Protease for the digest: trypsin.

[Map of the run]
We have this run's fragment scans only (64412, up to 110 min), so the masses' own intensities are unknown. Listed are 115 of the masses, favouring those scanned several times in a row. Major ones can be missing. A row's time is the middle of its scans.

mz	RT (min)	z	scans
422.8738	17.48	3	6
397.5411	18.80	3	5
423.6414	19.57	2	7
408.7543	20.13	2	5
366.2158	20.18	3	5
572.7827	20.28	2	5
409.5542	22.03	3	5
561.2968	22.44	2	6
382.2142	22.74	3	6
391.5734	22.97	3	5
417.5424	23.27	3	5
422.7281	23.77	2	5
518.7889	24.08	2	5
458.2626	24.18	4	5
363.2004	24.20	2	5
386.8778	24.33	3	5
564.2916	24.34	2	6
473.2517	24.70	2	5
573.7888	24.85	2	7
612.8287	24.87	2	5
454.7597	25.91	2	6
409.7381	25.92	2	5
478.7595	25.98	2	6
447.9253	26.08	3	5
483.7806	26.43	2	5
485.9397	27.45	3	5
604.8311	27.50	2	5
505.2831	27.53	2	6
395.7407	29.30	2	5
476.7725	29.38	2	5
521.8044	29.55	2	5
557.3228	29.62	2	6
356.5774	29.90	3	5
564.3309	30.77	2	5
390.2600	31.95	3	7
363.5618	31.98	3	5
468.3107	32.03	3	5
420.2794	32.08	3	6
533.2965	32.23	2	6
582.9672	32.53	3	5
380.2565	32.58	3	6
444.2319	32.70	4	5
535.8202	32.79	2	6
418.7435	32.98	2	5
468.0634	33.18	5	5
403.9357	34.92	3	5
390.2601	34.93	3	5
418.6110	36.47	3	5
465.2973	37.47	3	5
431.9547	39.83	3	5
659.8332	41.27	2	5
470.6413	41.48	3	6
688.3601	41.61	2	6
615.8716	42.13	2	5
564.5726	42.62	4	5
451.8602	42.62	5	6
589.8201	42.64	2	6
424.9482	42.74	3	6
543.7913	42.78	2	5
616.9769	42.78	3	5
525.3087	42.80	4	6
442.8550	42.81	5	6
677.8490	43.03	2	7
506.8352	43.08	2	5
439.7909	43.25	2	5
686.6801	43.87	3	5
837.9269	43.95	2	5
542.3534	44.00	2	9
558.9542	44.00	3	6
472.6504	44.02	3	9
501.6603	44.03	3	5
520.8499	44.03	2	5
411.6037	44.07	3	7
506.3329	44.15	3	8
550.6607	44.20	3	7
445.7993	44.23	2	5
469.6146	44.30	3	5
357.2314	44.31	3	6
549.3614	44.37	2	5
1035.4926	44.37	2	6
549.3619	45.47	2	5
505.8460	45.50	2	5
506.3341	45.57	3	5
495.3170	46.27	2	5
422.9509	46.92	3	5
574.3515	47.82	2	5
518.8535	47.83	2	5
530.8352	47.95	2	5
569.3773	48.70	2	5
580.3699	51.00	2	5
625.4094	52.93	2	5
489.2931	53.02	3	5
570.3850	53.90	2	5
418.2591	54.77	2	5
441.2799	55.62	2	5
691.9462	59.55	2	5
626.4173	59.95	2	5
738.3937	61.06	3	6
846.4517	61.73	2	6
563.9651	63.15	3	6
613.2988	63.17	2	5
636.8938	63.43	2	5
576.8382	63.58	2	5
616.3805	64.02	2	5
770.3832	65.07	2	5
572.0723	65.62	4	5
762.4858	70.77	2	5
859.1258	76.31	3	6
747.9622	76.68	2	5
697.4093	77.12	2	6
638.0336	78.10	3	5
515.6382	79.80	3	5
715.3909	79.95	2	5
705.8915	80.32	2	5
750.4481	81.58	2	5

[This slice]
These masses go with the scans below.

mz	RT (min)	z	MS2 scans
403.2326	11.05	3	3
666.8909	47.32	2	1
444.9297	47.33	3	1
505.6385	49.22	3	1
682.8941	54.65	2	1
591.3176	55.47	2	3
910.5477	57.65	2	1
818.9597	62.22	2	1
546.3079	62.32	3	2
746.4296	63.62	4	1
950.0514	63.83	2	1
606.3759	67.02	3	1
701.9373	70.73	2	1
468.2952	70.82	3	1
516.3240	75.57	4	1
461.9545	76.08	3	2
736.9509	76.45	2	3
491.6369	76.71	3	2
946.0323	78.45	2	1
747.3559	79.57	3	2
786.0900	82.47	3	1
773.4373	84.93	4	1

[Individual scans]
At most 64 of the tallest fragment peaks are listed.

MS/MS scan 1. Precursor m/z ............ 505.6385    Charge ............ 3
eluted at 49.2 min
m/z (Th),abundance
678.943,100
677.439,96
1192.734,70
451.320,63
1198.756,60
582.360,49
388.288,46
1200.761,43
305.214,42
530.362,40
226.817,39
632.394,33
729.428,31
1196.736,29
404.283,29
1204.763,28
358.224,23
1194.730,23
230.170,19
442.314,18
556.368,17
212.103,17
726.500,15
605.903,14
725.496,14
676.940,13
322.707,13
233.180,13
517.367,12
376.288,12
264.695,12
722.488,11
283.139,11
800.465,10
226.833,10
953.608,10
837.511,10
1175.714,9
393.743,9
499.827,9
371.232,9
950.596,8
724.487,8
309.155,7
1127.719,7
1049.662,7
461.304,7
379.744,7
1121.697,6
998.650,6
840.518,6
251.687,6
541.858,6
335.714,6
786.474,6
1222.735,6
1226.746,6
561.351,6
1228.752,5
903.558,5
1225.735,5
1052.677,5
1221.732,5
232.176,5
Peak labels: 451.320 -> y(1) +K(tmtpro); 582.360 -> y(2) +M; 729.428 -> y(3) +F; 800.465 -> y(4) +A; 530.362 -> b(2) +K(tmtpro)P; 322.707 -> b(3) 2+ +N; 358.224 -> b(4) 2+ +A; 786.474 -> b(5) +A; 393.743 -> b(5) 2+; 305.214 -> tag ion
Matches:
1. K(tmtpro)PNAAFMK(tmtpro), 90%

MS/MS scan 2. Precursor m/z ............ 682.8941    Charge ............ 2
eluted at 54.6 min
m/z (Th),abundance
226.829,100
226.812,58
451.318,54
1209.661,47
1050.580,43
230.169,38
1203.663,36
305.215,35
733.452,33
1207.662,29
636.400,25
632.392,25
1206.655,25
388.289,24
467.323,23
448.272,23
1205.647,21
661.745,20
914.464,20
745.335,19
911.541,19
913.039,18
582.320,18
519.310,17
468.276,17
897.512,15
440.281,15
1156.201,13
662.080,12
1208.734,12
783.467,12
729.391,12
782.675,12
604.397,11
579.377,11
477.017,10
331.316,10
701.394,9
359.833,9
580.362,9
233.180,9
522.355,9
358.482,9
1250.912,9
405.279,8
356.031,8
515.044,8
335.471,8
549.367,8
Peak labels: nothing assigned
Matches: unidentified

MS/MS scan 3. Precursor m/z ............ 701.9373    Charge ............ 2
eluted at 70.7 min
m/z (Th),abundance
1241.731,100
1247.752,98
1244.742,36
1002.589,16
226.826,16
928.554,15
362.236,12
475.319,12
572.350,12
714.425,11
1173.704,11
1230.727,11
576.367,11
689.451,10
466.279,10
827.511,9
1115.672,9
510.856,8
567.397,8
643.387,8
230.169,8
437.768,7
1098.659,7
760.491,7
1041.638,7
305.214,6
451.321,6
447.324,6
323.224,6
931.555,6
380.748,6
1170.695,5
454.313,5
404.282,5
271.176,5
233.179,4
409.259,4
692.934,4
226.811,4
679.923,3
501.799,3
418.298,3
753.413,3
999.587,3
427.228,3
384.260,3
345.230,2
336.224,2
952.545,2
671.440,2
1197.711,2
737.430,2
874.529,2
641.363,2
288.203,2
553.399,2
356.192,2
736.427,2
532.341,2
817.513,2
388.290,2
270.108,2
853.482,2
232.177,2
Peak labels: 288.203 -> y(2) +IR; 643.387 -> y(7); 714.425 -> y(8) +A; 827.511 -> y(9) +L; 928.554 -> y(10) +T; 1041.638 -> y(11) +I; 362.236 -> b(1) +(tmtpro)-G; 475.319 -> b(2) +I; 576.367 -> b(3) +T; 689.451 -> b(4) +L; 760.491 -> b(5) +A; 817.513 -> b(6) +G; 874.529 -> b(7) +G; 931.555 -> b(8) +G; 1002.589 -> b(9) +A; 1115.672 -> b(10) +L; 271.176 -> y(2)-NH3; 384.260 -> y(3)-NH3; 454.313 -> y(4)-H2O; 671.440 -> b(4)-H2O; 447.324 -> a(2); 692.934 -> p-H2O 2+; 305.214 -> tag ion
Matches:
1. (tmtpro)-GITLAGGGALIR, 99%

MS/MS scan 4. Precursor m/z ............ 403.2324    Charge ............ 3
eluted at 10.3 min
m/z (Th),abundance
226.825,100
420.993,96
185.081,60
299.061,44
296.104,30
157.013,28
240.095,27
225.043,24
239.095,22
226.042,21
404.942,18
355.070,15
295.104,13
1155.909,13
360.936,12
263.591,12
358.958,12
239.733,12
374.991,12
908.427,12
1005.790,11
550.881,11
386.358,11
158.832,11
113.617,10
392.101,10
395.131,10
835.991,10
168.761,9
Peak labels: nothing assigned
Matches: unknown

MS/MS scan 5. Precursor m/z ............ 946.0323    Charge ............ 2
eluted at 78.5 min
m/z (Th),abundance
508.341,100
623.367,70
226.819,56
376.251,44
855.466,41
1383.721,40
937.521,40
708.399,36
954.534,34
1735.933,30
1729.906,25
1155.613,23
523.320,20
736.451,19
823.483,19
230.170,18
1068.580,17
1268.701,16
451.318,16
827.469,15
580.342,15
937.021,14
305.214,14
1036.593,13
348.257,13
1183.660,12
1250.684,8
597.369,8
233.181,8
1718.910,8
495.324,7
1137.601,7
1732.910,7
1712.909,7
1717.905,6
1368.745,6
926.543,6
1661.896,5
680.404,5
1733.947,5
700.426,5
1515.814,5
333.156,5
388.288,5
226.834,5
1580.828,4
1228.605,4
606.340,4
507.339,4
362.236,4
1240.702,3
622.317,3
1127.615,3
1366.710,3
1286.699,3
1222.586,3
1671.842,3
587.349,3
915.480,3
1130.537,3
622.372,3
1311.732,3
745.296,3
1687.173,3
Peak labels: 451.318 -> y(1) +K(tmtpro); 508.341 -> y(2) +G; 623.367 -> y(3) +N(deam); 736.451 -> y(4) +L; 823.483 -> y(5) +S; 937.521 -> y(6) +N; 1036.593 -> y(7) +V; 1183.660 -> y(8) +F; 1311.732 -> y(9) +Q; 1368.745 -> y(10) +G; 1515.814 -> y(11) +F; 376.251 -> b(1) +(tmtpro)-A; 523.320 -> b(2) +F; 580.342 -> b(3) +G; 708.399 -> b(4) +Q; 855.466 -> b(5) +F; 954.534 -> b(6) +V; 1068.580 -> b(7) +N; 1155.613 -> b(8) +S; 1268.701 -> b(9) +L; 1383.721 -> b(10) +N(deam); 606.340 -> y(3)-NH3; 1137.601 -> b(8)-H2O; 1250.684 -> b(9)-H2O; 1366.710 -> b(10)-NH3; 348.257 -> a(1); 495.324 -> a(2); 680.404 -> a(4); 827.469 -> a(5); 926.543 -> a(6); 1127.615 -> a(8); 1240.702 -> a(9); 937.021 -> p-H2O 2+; 333.156 -> internal FGQ; 305.214 -> tag ion
Matches:
1. (tmtpro)-AFGQFVNSLN(deam)GK(tmtpro), 99%

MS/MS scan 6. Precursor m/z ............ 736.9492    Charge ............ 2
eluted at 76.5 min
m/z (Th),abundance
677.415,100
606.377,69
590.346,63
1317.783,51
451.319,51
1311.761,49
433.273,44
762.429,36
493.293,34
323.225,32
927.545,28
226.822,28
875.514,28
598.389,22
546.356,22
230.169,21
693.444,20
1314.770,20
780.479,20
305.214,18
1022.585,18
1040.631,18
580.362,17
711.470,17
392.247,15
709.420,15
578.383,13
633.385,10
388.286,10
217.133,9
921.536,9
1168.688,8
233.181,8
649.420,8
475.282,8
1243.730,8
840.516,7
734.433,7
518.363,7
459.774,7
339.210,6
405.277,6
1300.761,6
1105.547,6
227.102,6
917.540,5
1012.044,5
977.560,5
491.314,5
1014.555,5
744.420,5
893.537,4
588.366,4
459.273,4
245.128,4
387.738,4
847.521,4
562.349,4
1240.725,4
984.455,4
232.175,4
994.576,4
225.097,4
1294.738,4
Peak labels: 451.319 -> y(1) +K(tmtpro); 598.389 -> y(2) +F; 711.470 -> y(3) +L; 840.516 -> y(4) +E; 927.545 -> y(5) +S; 1040.631 -> y(6) +I; 433.273 -> b(1) +(tmtpro)-Q; 546.356 -> b(2) +I; 633.385 -> b(3) +S; 762.429 -> b(4) +E; 875.514 -> b(5) +L; 1022.585 -> b(6) +F; 744.420 -> b(4)-H2O; 405.277 -> a(1); 518.363 -> a(2); 734.433 -> a(4); 847.521 -> a(5); 305.214 -> tag ion
Matches:
1. (tmtpro)-QISELFK(tmtpro), 99%

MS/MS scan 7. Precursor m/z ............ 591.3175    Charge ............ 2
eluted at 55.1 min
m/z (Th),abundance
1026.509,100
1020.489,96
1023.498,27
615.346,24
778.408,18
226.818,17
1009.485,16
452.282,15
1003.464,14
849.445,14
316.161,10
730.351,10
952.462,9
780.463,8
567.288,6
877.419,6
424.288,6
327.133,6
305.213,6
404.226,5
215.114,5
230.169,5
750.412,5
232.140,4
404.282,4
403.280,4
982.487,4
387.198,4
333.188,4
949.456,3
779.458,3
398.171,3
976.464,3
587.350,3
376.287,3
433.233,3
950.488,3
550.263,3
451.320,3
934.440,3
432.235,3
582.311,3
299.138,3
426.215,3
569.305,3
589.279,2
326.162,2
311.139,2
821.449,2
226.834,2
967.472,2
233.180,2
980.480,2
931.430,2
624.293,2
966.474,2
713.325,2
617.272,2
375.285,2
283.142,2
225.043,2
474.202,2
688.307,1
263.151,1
Peak labels: 232.140 -> y(2) +GR; 333.188 -> y(3) +T; 404.226 -> y(4) +A; 567.288 -> y(5) +Y; 730.351 -> y(6) +Y; 452.282 -> b(1) +(tmtpro)-F; 615.346 -> b(2) +Y; 778.408 -> b(3) +Y; 849.445 -> b(4) +A; 950.488 -> b(5) +T; 215.114 -> y(2)-NH3; 316.161 -> y(3)-NH3; 387.198 -> y(4)-NH3; 550.263 -> y(5)-NH3; 713.325 -> y(6)-NH3; 424.288 -> a(1); 587.350 -> a(2); 750.412 -> a(3); 821.449 -> a(4); 582.311 -> p-H2O 2+; 398.171 -> internal YYA; 305.213 -> tag ion
Matches:
1. (tmtpro)-FYYATGR, 99%

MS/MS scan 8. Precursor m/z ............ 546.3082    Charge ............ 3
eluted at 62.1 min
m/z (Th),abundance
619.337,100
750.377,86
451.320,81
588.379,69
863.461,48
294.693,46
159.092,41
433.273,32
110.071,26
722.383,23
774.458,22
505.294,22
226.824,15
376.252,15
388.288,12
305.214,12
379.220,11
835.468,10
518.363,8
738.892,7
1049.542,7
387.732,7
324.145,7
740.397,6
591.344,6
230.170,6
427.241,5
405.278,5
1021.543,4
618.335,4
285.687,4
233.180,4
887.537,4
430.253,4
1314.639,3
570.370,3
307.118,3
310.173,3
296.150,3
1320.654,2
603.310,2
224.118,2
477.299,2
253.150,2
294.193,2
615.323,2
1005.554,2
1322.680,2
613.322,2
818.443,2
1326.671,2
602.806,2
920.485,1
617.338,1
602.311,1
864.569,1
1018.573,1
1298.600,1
Peak labels: 451.320 -> y(1) +K(tmtpro); 588.379 -> y(2) +H; 294.693 -> y(2) 2+; 774.458 -> y(3) +W; 387.732 -> y(3) 2+; 887.537 -> y(4) +L; 1018.573 -> y(5) +M; 376.252 -> b(1) +(tmtpro)-A; 505.294 -> b(2) +E; 619.337 -> b(3) +N; 750.377 -> b(4) +M; 863.461 -> b(5) +L; 1049.542 -> b(6) +W; 570.370 -> y(2)-H2O; 379.220 -> y(3)-NH3 2+; 602.311 -> b(3)-NH3; 477.299 -> a(2); 591.344 -> a(3); 722.383 -> a(4); 835.468 -> a(5); 1021.543 -> a(6); 296.150 -> internal WH-CO; 324.145 -> internal WH; 110.071 -> immonium H; 159.092 -> immonium W; 305.214 -> tag ion
Matches:
1. (tmtpro)-AENMLWHK(tmtpro), 99%

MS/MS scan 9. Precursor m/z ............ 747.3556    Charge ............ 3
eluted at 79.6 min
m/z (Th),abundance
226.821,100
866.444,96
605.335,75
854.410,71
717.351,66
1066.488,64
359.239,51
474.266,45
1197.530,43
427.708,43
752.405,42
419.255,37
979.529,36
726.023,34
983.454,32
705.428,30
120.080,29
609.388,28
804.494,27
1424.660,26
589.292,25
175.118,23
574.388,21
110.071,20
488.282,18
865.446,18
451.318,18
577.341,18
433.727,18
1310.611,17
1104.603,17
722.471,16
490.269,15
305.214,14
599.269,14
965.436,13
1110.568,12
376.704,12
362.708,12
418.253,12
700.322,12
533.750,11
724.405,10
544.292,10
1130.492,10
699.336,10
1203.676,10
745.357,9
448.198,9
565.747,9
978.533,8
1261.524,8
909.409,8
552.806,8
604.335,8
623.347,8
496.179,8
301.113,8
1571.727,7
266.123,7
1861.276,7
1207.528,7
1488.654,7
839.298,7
Peak labels: 175.118 -> y(1) +R; 359.239 -> y(3) +LA; 474.266 -> y(4) +D; 589.292 -> y(5) +D; 717.351 -> y(6) +Q; 854.410 -> y(7) +H; 427.708 -> y(7) 2+; 983.454 -> y(8) +E; 1130.492 -> y(9) +M(ox); 565.747 -> y(9) 2+; 1261.524 -> y(10) +M; 1488.654 -> y(12) +NL; 419.255 -> b(1) +(tmtpro)-N; 605.335 -> b(2) +W; 752.405 -> b(3) +F; 866.444 -> b(4) +N; 979.529 -> b(5) +L; 1110.568 -> b(6) +M; 699.336 -> y(6)-H2O; 700.322 -> y(6)-NH3; 965.436 -> y(8)-H2O; 1066.488 -> y(9)-CH4SO; 533.750 -> y(9)-CH4SO 2+; 1197.530 -> y(10)-CH4SO; 1310.611 -> y(11)-CH4SO; 1424.660 -> y(12)-CH4SO; 1571.727 -> y(13)-CH4SO; 577.341 -> a(2); 724.405 -> a(3); 726.023 -> p-CH4SO 3+; 266.123 -> internal HQ; 448.198 -> internal WFN; 496.179 -> internal HQDD; 110.071 -> immonium H; 120.080 -> immonium F; 305.214 -> tag ion
Matches:
1. (tmtpro)-NWFNLMM(ox)EHQDDLAR, 99%
Apparently also in the isolation window: (tmtpro)-GLVMVNGEVVSQLGTK(tmtpro) (3+, m/z 747.10): 451.318 -> y(1); 574.388 -> b(3); 609.388 -> y(3); 705.428 -> b(4); 722.471 -> y(4); 804.494 -> b(5); 1104.603 -> b(8); 1203.676 -> b(9)

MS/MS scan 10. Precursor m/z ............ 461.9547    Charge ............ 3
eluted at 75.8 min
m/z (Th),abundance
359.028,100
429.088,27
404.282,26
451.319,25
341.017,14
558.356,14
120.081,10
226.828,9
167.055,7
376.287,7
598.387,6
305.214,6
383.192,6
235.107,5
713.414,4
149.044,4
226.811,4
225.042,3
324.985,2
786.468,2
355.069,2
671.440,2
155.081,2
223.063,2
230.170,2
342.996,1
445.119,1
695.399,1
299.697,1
Peak labels: 451.319 -> y(1) +K(tmtpro); 598.387 -> y(2) +F; 299.697 -> y(2) 2+; 713.414 -> y(3) +D; 404.282 -> b(1) +(tmtpro)-V; 558.356 -> b(3) +PG; 671.440 -> b(4) +L; 786.468 -> b(5) +D; 695.399 -> y(3)-H2O; 376.287 -> a(1); 383.192 -> internal PGLD; 120.081 -> immonium F; 305.214 -> tag ion
Matches:
1. (tmtpro)-VPGLDFK(tmtpro), 98%

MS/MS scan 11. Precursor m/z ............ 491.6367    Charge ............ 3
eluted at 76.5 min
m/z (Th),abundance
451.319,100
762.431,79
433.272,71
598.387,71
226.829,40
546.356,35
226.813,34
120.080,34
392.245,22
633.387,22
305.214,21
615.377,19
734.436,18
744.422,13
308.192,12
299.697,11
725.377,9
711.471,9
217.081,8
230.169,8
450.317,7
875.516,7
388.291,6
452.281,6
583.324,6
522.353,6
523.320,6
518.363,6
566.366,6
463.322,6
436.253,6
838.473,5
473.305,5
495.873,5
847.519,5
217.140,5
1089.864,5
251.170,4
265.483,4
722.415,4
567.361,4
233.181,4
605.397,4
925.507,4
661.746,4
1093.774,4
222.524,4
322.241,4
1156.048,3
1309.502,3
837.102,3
Same neutral mass as scan 6, at another charge and at about the same time. The peaks in common include that scan's b(1), b(2), b(3), b(4), b(5), y(1), y(2) and y(3).
Peak labels: 451.319 -> y(1) +K(tmtpro); 598.387 -> y(2) +F; 299.697 -> y(2) 2+; 711.471 -> y(3) +L; 433.272 -> b(1) +(tmtpro)-Q; 546.356 -> b(2) +I; 633.387 -> b(3) +S; 762.431 -> b(4) +E; 875.516 -> b(5) +L; 615.377 -> b(3)-H2O; 744.422 -> b(4)-H2O; 518.363 -> a(2); 605.397 -> a(3); 734.436 -> a(4); 847.519 -> a(5); 217.081 -> internal SE; 120.080 -> immonium F; 305.214 -> tag ion
Matches:
1. (tmtpro)-QISELFK(tmtpro), 99%

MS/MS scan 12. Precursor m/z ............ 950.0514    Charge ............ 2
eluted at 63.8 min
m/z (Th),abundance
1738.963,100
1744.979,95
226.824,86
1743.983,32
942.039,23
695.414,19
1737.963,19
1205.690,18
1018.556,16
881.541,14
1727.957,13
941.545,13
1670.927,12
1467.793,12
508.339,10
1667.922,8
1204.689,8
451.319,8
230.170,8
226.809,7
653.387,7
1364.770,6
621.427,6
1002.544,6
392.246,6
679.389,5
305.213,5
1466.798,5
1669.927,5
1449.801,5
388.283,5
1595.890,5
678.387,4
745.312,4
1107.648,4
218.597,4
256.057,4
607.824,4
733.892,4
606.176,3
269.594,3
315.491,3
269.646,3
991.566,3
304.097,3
Peak labels: 451.319 -> y(1) +K(tmtpro); 508.339 -> y(2) +G; 621.427 -> y(3) +L; 881.541 -> y(5) +PY; 1107.648 -> y(7) +PE; 1204.689 -> y(8) +P; 392.246 -> b(1) +(tmtpro)-S; 695.414 -> b(3) +FR; 1018.556 -> b(6) +PPE; 678.387 -> b(3)-NH3; 941.545 -> p-NH3 2+; 305.213 -> tag ion; 942.039 -> p-NH3 2+ M+1
Matches:
1. (tmtpro)-SFRPPEPYLGK(tmtpro), 99%

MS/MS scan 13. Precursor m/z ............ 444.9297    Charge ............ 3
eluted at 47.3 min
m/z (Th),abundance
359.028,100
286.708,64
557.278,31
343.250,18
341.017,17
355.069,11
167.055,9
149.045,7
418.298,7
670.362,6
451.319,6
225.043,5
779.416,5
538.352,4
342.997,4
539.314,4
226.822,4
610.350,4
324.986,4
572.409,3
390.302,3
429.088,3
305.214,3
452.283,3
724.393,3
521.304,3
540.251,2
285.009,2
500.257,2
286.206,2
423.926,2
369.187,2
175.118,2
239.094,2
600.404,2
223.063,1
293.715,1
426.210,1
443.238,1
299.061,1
Peak labels: 451.319 -> y(1) +K(tmtpro); 538.352 -> y(2) +S; 452.283 -> b(1) +(tmtpro)-F; 539.314 -> b(2) +S; 610.350 -> b(3) +A; 724.393 -> b(4) +N; 521.304 -> b(2)-H2O; 305.214 -> tag ion
Matches:
1. (tmtpro)-FSANASK(tmtpro), 90%

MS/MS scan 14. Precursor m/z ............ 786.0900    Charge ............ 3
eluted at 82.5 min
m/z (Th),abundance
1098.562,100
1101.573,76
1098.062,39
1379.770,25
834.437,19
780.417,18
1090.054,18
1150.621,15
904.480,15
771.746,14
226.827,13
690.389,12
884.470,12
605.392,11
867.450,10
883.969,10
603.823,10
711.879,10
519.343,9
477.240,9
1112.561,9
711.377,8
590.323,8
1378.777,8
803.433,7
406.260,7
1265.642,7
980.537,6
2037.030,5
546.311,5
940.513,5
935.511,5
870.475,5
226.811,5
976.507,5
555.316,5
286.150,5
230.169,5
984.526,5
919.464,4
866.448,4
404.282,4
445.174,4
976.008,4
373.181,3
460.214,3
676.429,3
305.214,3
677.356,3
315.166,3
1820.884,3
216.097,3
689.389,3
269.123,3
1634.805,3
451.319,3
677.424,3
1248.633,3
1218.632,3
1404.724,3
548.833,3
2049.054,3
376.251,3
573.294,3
Peak labels: 477.240 -> y(4); 590.323 -> y(5) +L; 689.389 -> y(6) +V; 803.433 -> y(7) +N; 904.480 -> y(8) +T; 1150.621 -> y(10) +FV; 1265.642 -> y(11) +D; 711.377 -> y(12) 2+ +R; 919.464 -> y(15) 2+ +WTE; 976.008 -> y(16) 2+ +I; 406.260 -> b(1) +(tmtpro)-T; 519.343 -> b(2) +I; 935.511 -> b(5) +WTE; 546.311 -> b(6) 2+ +R; 603.823 -> b(7) 2+ +D; 677.356 -> b(8) 2+ +F; 834.437 -> b(11) 2+ +VTN; 883.969 -> b(12) 2+ +V; 940.513 -> b(13) 2+ +L; 286.150 -> y(2)-NH3; 373.181 -> y(3)-NH3; 460.214 -> y(4)-NH3; 573.294 -> y(5)-NH3; 1404.724 -> y(12)-NH3; 1634.805 -> y(14)-NH3; 1820.884 -> y(15)-NH3; 677.424 -> a(3); 780.417 -> p-NH3 3+; 315.166 -> internal VTN; 305.214 -> tag ion; 711.879 -> y(12) 2+ M+1; 884.470 -> b(12) 2+ M+1; 976.507 -> y(16) 2+ M+1
Matches:
1. (tmtpro)-TIWTERDFVTNVLSSQR, 99%

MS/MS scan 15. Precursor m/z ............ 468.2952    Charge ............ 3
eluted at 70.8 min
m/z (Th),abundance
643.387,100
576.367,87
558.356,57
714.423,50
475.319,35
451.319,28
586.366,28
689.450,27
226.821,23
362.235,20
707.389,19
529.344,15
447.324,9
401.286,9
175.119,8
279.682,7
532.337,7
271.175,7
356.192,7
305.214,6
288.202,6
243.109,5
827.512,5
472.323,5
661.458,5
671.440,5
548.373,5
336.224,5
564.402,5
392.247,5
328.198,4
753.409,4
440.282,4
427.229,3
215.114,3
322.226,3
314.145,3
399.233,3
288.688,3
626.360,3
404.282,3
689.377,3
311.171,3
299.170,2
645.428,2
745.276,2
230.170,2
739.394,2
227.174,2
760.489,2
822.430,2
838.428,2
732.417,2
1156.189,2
Same neutral mass as scan 3, in a different charge state and at about the same time. Shared peaks include that scan's b(2), b(3), b(4), b(5), y(2), y(7), y(8) and y(9).
Peak labels: 175.119 -> y(1) +R; 288.202 -> y(2) +I; 401.286 -> y(3) +L; 472.323 -> y(4) +A; 529.344 -> y(5) +G; 586.366 -> y(6) +G; 643.387 -> y(7) +G; 714.423 -> y(8) +A; 827.512 -> y(9) +L; 362.235 -> b(1) +(tmtpro)-G; 475.319 -> b(2) +I; 576.367 -> b(3) +T; 689.450 -> b(4) +L; 760.489 -> b(5) +A; 271.175 -> y(2)-NH3; 626.360 -> y(7)-NH3; 558.356 -> b(3)-H2O; 671.440 -> b(4)-H2O; 447.324 -> a(2); 548.373 -> a(3); 661.458 -> a(4); 227.174 -> internal LI; 243.109 -> internal AGGG; 299.170 -> internal LAGG; 305.214 -> tag ion
Matches:
1. (tmtpro)-GITLAGGGALIR, 99%

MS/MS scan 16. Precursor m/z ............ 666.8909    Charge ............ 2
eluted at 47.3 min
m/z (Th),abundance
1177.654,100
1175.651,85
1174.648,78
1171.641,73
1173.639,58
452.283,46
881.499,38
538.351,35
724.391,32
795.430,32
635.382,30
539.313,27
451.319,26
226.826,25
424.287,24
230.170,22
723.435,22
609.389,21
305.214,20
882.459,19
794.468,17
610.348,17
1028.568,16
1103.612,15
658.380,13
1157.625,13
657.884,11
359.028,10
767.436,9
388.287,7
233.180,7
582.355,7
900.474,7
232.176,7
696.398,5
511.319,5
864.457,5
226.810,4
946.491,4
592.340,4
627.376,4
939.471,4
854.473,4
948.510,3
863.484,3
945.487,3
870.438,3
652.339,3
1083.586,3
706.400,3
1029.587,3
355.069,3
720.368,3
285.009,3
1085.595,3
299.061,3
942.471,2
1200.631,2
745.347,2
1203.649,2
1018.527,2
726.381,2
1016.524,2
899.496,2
Same neutral mass as scan 13, at another charge and at about the same time. Recurring here: scan 13's b(1), b(2), b(3), b(4), y(1) and y(2).
Peak labels: 451.319 -> y(1) +K(tmtpro); 538.351 -> y(2) +S; 609.389 -> y(3) +A; 723.435 -> y(4) +N; 794.468 -> y(5) +A; 881.499 -> y(6) +S; 452.283 -> b(1) +(tmtpro)-F; 539.313 -> b(2) +S; 610.348 -> b(3) +A; 724.391 -> b(4) +N; 795.430 -> b(5) +A; 882.459 -> b(6) +S; 706.400 -> y(4)-NH3; 863.484 -> y(6)-H2O; 592.340 -> b(3)-H2O; 864.457 -> b(6)-H2O; 424.287 -> a(1); 511.319 -> a(2); 582.355 -> a(3); 696.398 -> a(4); 767.436 -> a(5); 854.473 -> a(6); 657.884 -> p-H2O 2+; 658.380 -> p-NH3 2+; 305.214 -> tag ion
Matches:
1. (tmtpro)-FSANASK(tmtpro), 99%

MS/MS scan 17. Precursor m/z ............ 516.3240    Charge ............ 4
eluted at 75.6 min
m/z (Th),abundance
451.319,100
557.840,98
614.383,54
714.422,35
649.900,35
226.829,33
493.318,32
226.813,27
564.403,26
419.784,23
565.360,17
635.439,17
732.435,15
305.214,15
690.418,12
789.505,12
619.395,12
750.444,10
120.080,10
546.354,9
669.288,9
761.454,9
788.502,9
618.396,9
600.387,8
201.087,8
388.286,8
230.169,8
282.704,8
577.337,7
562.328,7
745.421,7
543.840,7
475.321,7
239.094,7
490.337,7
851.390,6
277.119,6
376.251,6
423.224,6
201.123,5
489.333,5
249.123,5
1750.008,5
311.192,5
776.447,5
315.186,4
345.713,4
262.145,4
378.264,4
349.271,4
Peak labels: 451.319 -> y(1) +K(tmtpro); 564.403 -> y(2) +L; 282.704 -> y(2) 2+; 635.439 -> y(3) +A; 419.784 -> b(2) 2+ +(tmtpro)-TK(tmtpro); 493.318 -> b(3) 2+ +F; 557.840 -> b(4) 2+ +E; 614.383 -> b(5) 2+ +L; 649.900 -> b(6) 2+ +A; 714.422 -> b(7) 2+ +E; 378.264 -> a(1); 201.087 -> internal AE; 249.123 -> internal FE-CO; 277.119 -> internal FE; 120.080 -> immonium F; 305.214 -> tag ion
Matches:
1. (tmtpro)-TK(tmtpro)FELAEALK(tmtpro), 99%

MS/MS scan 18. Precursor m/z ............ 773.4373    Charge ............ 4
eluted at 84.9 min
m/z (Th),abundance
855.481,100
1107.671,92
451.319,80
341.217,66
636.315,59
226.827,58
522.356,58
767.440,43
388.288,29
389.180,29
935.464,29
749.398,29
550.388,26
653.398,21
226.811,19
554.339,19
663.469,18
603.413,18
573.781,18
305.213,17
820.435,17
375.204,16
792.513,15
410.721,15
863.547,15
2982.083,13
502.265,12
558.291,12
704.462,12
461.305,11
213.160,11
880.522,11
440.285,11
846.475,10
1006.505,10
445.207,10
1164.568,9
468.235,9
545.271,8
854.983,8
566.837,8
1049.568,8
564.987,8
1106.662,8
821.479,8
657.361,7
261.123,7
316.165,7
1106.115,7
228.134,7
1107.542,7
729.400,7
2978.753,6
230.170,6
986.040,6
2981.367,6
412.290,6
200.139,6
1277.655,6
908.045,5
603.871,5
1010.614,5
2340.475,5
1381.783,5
Peak labels: 451.319 -> y(1) +K(tmtpro); 522.356 -> y(2) +A; 653.398 -> y(3) +M; 767.440 -> y(4) +N; 880.522 -> y(5) +L; 1381.783 -> y(9); 636.315 -> b(3) +(tmtpro)-SED; 749.398 -> b(4) +I; 820.435 -> b(5) +A; 935.464 -> b(6) +D; 1006.505 -> b(7) +A; 1107.542 -> b(8) +T; 1164.568 -> b(9) +G; 1277.655 -> b(10) +I; 855.481 -> b(11) 2+ +K(tmtpro); 1049.568 -> b(14) 2+ +PYQ; 1106.115 -> b(15) 2+ +L; 846.475 -> b(11)-H2O 2+; 200.139 -> internal LN-CO; 228.134 -> internal LN; 261.123 -> internal PY; 341.217 -> internal LLN; 389.180 -> internal PYQ; 502.265 -> internal PYQL; 603.413 -> internal GIK(tmtpro); 704.462 -> internal TGIK(tmtpro); 821.479 -> internal K(tmtpro)PYQ; 305.213 -> tag ion
Matches:
1. (tmtpro)-SEDIADATGIK(tmtpro)PYQLLNMAK(tmtpro), 99%

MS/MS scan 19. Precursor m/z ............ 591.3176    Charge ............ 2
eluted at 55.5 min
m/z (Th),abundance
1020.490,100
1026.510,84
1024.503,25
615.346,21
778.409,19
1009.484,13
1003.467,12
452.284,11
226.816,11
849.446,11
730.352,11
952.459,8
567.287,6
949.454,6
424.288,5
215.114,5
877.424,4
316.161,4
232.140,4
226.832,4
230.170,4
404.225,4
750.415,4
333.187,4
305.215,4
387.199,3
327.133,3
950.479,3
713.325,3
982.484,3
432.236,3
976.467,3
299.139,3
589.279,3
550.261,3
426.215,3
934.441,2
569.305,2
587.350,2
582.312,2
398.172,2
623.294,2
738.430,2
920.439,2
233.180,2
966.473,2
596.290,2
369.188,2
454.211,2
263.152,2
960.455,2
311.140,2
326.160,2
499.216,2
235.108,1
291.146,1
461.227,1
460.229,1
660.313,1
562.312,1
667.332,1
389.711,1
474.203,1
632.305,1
Same precursor as scan 7 and at about the same time. Recurring here: that scan's b(2), b(3), b(4), y(2), y(3), y(4), y(5) and y(6).
Peak labels: 232.140 -> y(2) +GR; 333.187 -> y(3) +T; 404.225 -> y(4) +A; 567.287 -> y(5) +Y; 730.352 -> y(6) +Y; 452.284 -> b(1) +(tmtpro)-F; 615.346 -> b(2) +Y; 778.409 -> b(3) +Y; 849.446 -> b(4) +A; 215.114 -> y(2)-NH3; 316.161 -> y(3)-NH3; 387.199 -> y(4)-NH3; 550.261 -> y(5)-NH3; 713.325 -> y(6)-NH3; 424.288 -> a(1); 587.350 -> a(2); 750.415 -> a(3); 582.312 -> p-H2O 2+; 398.172 -> internal YYA; 499.216 -> internal YYAT; 305.215 -> tag ion
Matches:
1. (tmtpro)-FYYATGR, 99%

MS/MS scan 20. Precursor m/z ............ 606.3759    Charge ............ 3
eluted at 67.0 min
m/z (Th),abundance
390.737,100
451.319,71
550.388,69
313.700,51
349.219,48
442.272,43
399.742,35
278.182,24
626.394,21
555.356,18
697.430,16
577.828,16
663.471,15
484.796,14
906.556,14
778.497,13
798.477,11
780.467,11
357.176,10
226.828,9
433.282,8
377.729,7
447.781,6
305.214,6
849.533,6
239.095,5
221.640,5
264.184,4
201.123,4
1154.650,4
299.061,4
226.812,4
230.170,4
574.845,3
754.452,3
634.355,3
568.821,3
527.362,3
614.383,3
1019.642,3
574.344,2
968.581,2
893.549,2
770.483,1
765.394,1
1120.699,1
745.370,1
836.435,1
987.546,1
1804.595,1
Peak labels: 451.319 -> y(1) +K(tmtpro); 550.388 -> y(2) +V; 663.471 -> y(3) +I; 778.497 -> y(4) +D; 849.533 -> y(5) +A; 906.556 -> y(6) +G; 1019.642 -> y(7) +I; 442.272 -> b(1) +(tmtpro)-H; 221.640 -> b(1) 2+; 555.356 -> b(2) +L; 278.182 -> b(2) 2+; 626.394 -> b(3) +A; 313.700 -> b(3) 2+; 697.430 -> b(4) +A; 349.219 -> b(4) 2+; 798.477 -> b(5) +T; 399.742 -> b(5) 2+; 968.581 -> b(7) +IG; 484.796 -> b(7) 2+; 1154.650 -> b(9) +AD; 577.828 -> b(9) 2+; 780.467 -> b(5)-H2O; 390.737 -> b(5)-H2O 2+; 893.549 -> b(6)-H2O; 568.821 -> b(9)-H2O 2+; 527.362 -> a(2); 770.483 -> a(5); 357.176 -> internal IGAD; 305.214 -> tag ion
Matches:
1. (tmtpro)-HLAATIGADIVK(tmtpro), 99%

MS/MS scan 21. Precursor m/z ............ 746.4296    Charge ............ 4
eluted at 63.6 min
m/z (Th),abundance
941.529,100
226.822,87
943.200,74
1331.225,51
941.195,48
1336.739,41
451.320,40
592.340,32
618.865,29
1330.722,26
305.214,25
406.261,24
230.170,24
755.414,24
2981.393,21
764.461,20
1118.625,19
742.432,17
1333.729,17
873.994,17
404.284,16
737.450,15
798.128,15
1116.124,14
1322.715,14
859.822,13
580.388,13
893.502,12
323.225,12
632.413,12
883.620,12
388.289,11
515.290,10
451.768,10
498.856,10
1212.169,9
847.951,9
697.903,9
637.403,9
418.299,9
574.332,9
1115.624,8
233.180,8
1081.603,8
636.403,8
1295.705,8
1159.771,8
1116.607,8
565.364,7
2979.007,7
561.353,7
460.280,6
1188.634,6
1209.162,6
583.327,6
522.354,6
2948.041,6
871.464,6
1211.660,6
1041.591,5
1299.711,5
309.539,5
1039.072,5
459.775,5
Peak labels: 451.320 -> y(1) +K(tmtpro); 883.620 -> y(2) +K(tmtpro); 498.856 -> y(3) 2+ +L; 1159.771 -> y(4) +Y; 580.388 -> y(4) 2+; 737.450 -> y(7) 2+ +ANE; 873.994 -> y(10) 2+ +SAD; 859.822 -> y(14) 3+; 406.261 -> b(1) +(tmtpro)-T; 592.340 -> b(2) +W; 561.353 -> b(4) 2+ +PK(tmtpro); 618.865 -> b(5) 2+ +D; 697.903 -> b(7) 2+ +SA; 755.414 -> b(8) 2+ +D; 847.951 -> b(10) 2+ +AN; 574.332 -> b(2)-H2O; 305.214 -> tag ion
Matches:
1. (tmtpro)-TWPK(tmtpro)DSADANEYLK(tmtpro)K(tmtpro), 99%

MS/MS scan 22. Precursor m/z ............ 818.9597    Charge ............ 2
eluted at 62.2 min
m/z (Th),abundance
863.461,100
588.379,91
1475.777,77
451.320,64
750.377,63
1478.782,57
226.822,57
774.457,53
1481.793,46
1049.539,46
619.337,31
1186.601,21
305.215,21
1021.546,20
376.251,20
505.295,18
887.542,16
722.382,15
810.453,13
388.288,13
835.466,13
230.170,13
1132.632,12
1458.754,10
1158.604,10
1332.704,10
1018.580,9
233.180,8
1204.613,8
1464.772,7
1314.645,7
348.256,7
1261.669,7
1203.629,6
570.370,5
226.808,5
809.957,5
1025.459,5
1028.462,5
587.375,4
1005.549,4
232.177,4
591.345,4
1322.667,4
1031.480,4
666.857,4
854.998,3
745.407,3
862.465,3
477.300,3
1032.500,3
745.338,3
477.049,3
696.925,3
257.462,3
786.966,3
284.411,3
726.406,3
The same neutral mass as scan 8, in a different charge state and at about the same time. Shared peaks include that scan's b(4), b(5), b(6), y(1), y(2), y(3), y(4) and y(5).
Peak labels: 451.320 -> y(1) +K(tmtpro); 588.379 -> y(2) +H; 774.457 -> y(3) +W; 887.542 -> y(4) +L; 1018.580 -> y(5) +M; 1132.632 -> y(6) +N; 1261.669 -> y(7) +E; 376.251 -> b(1) +(tmtpro)-A; 505.295 -> b(2) +E; 619.337 -> b(3) +N; 750.377 -> b(4) +M; 863.461 -> b(5) +L; 1049.539 -> b(6) +W; 1186.601 -> b(7) +H; 570.370 -> y(2)-H2O; 348.256 -> a(1); 477.300 -> a(2); 591.345 -> a(3); 722.382 -> a(4); 835.466 -> a(5); 1021.546 -> a(6); 1158.604 -> a(7); 809.957 -> p-H2O 2+; 810.453 -> p-NH3 2+; 305.215 -> tag ion
Matches:
1. (tmtpro)-AENMLWHK(tmtpro), 99%

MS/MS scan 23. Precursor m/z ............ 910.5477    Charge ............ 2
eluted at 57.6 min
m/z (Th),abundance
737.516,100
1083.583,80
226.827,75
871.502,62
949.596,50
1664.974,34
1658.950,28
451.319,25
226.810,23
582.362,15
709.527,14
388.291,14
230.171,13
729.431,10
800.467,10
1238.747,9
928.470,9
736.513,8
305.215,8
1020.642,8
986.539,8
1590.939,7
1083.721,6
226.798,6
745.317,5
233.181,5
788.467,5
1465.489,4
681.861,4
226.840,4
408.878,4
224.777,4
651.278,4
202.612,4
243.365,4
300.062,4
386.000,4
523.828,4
Relative to scan 1, the neutral mass is about 305.19 Da heavier. Shared peaks include that scan's y(1), y(2), y(3) and y(4).
Peak labels: 451.319 -> y(1) +K(tmtpro); 582.362 -> y(2) +M; 729.431 -> y(3) +F; 800.467 -> y(4) +A; 871.502 -> y(5) +A; 986.539 -> y(6) +N(deam); 1083.583 -> y(7) +P; 737.516 -> b(1) +(tmtpro)-K(tmtpro); 949.596 -> b(3) +PN(deam); 1020.642 -> b(4) +A; 1238.747 -> b(6) +AF; 709.527 -> a(1); 305.215 -> tag ion
Matches:
1. (tmtpro)-K(tmtpro)PN(deam)AAFMK(tmtpro), 99%

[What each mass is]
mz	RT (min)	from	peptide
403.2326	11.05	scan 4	no label
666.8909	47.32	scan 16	(tmtpro)-FSANASK(tmtpro)
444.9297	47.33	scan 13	(tmtpro)-FSANASK(tmtpro)
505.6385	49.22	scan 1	K(tmtpro)PNAAFMK(tmtpro)
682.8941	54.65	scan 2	no label
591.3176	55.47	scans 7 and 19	(tmtpro)-FYYATGR
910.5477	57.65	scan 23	(tmtpro)-K(tmtpro)PN(deam)AAFMK(tmtpro)
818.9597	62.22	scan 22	(tmtpro)-AENMLWHK(tmtpro)
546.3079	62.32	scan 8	(tmtpro)-AENMLWHK(tmtpro)
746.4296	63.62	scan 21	(tmtpro)-TWPK(tmtpro)DSADANEYLK(tmtpro)K(tmtpro)
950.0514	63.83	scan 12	(tmtpro)-SFRPPEPYLGK(tmtpro)
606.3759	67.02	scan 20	(tmtpro)-HLAATIGADIVK(tmtpro)
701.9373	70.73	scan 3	(tmtpro)-GITLAGGGALIR
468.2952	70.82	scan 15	(tmtpro)-GITLAGGGALIR
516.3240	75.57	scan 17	(tmtpro)-TK(tmtpro)FELAEALK(tmtpro)
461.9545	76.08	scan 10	(tmtpro)-VPGLDFK(tmtpro)
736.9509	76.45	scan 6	(tmtpro)-QISELFK(tmtpro)
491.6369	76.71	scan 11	(tmtpro)-QISELFK(tmtpro)
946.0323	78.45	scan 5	(tmtpro)-AFGQFVNSLN(deam)GK(tmtpro)
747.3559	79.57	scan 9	(tmtpro)-NWFNLMM(ox)EHQDDLAR
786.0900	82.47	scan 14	(tmtpro)-TIWTERDFVTNVLSSQR
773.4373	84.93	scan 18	(tmtpro)-SEDIADATGIK(tmtpro)PYQLLNMAK(tmtpro)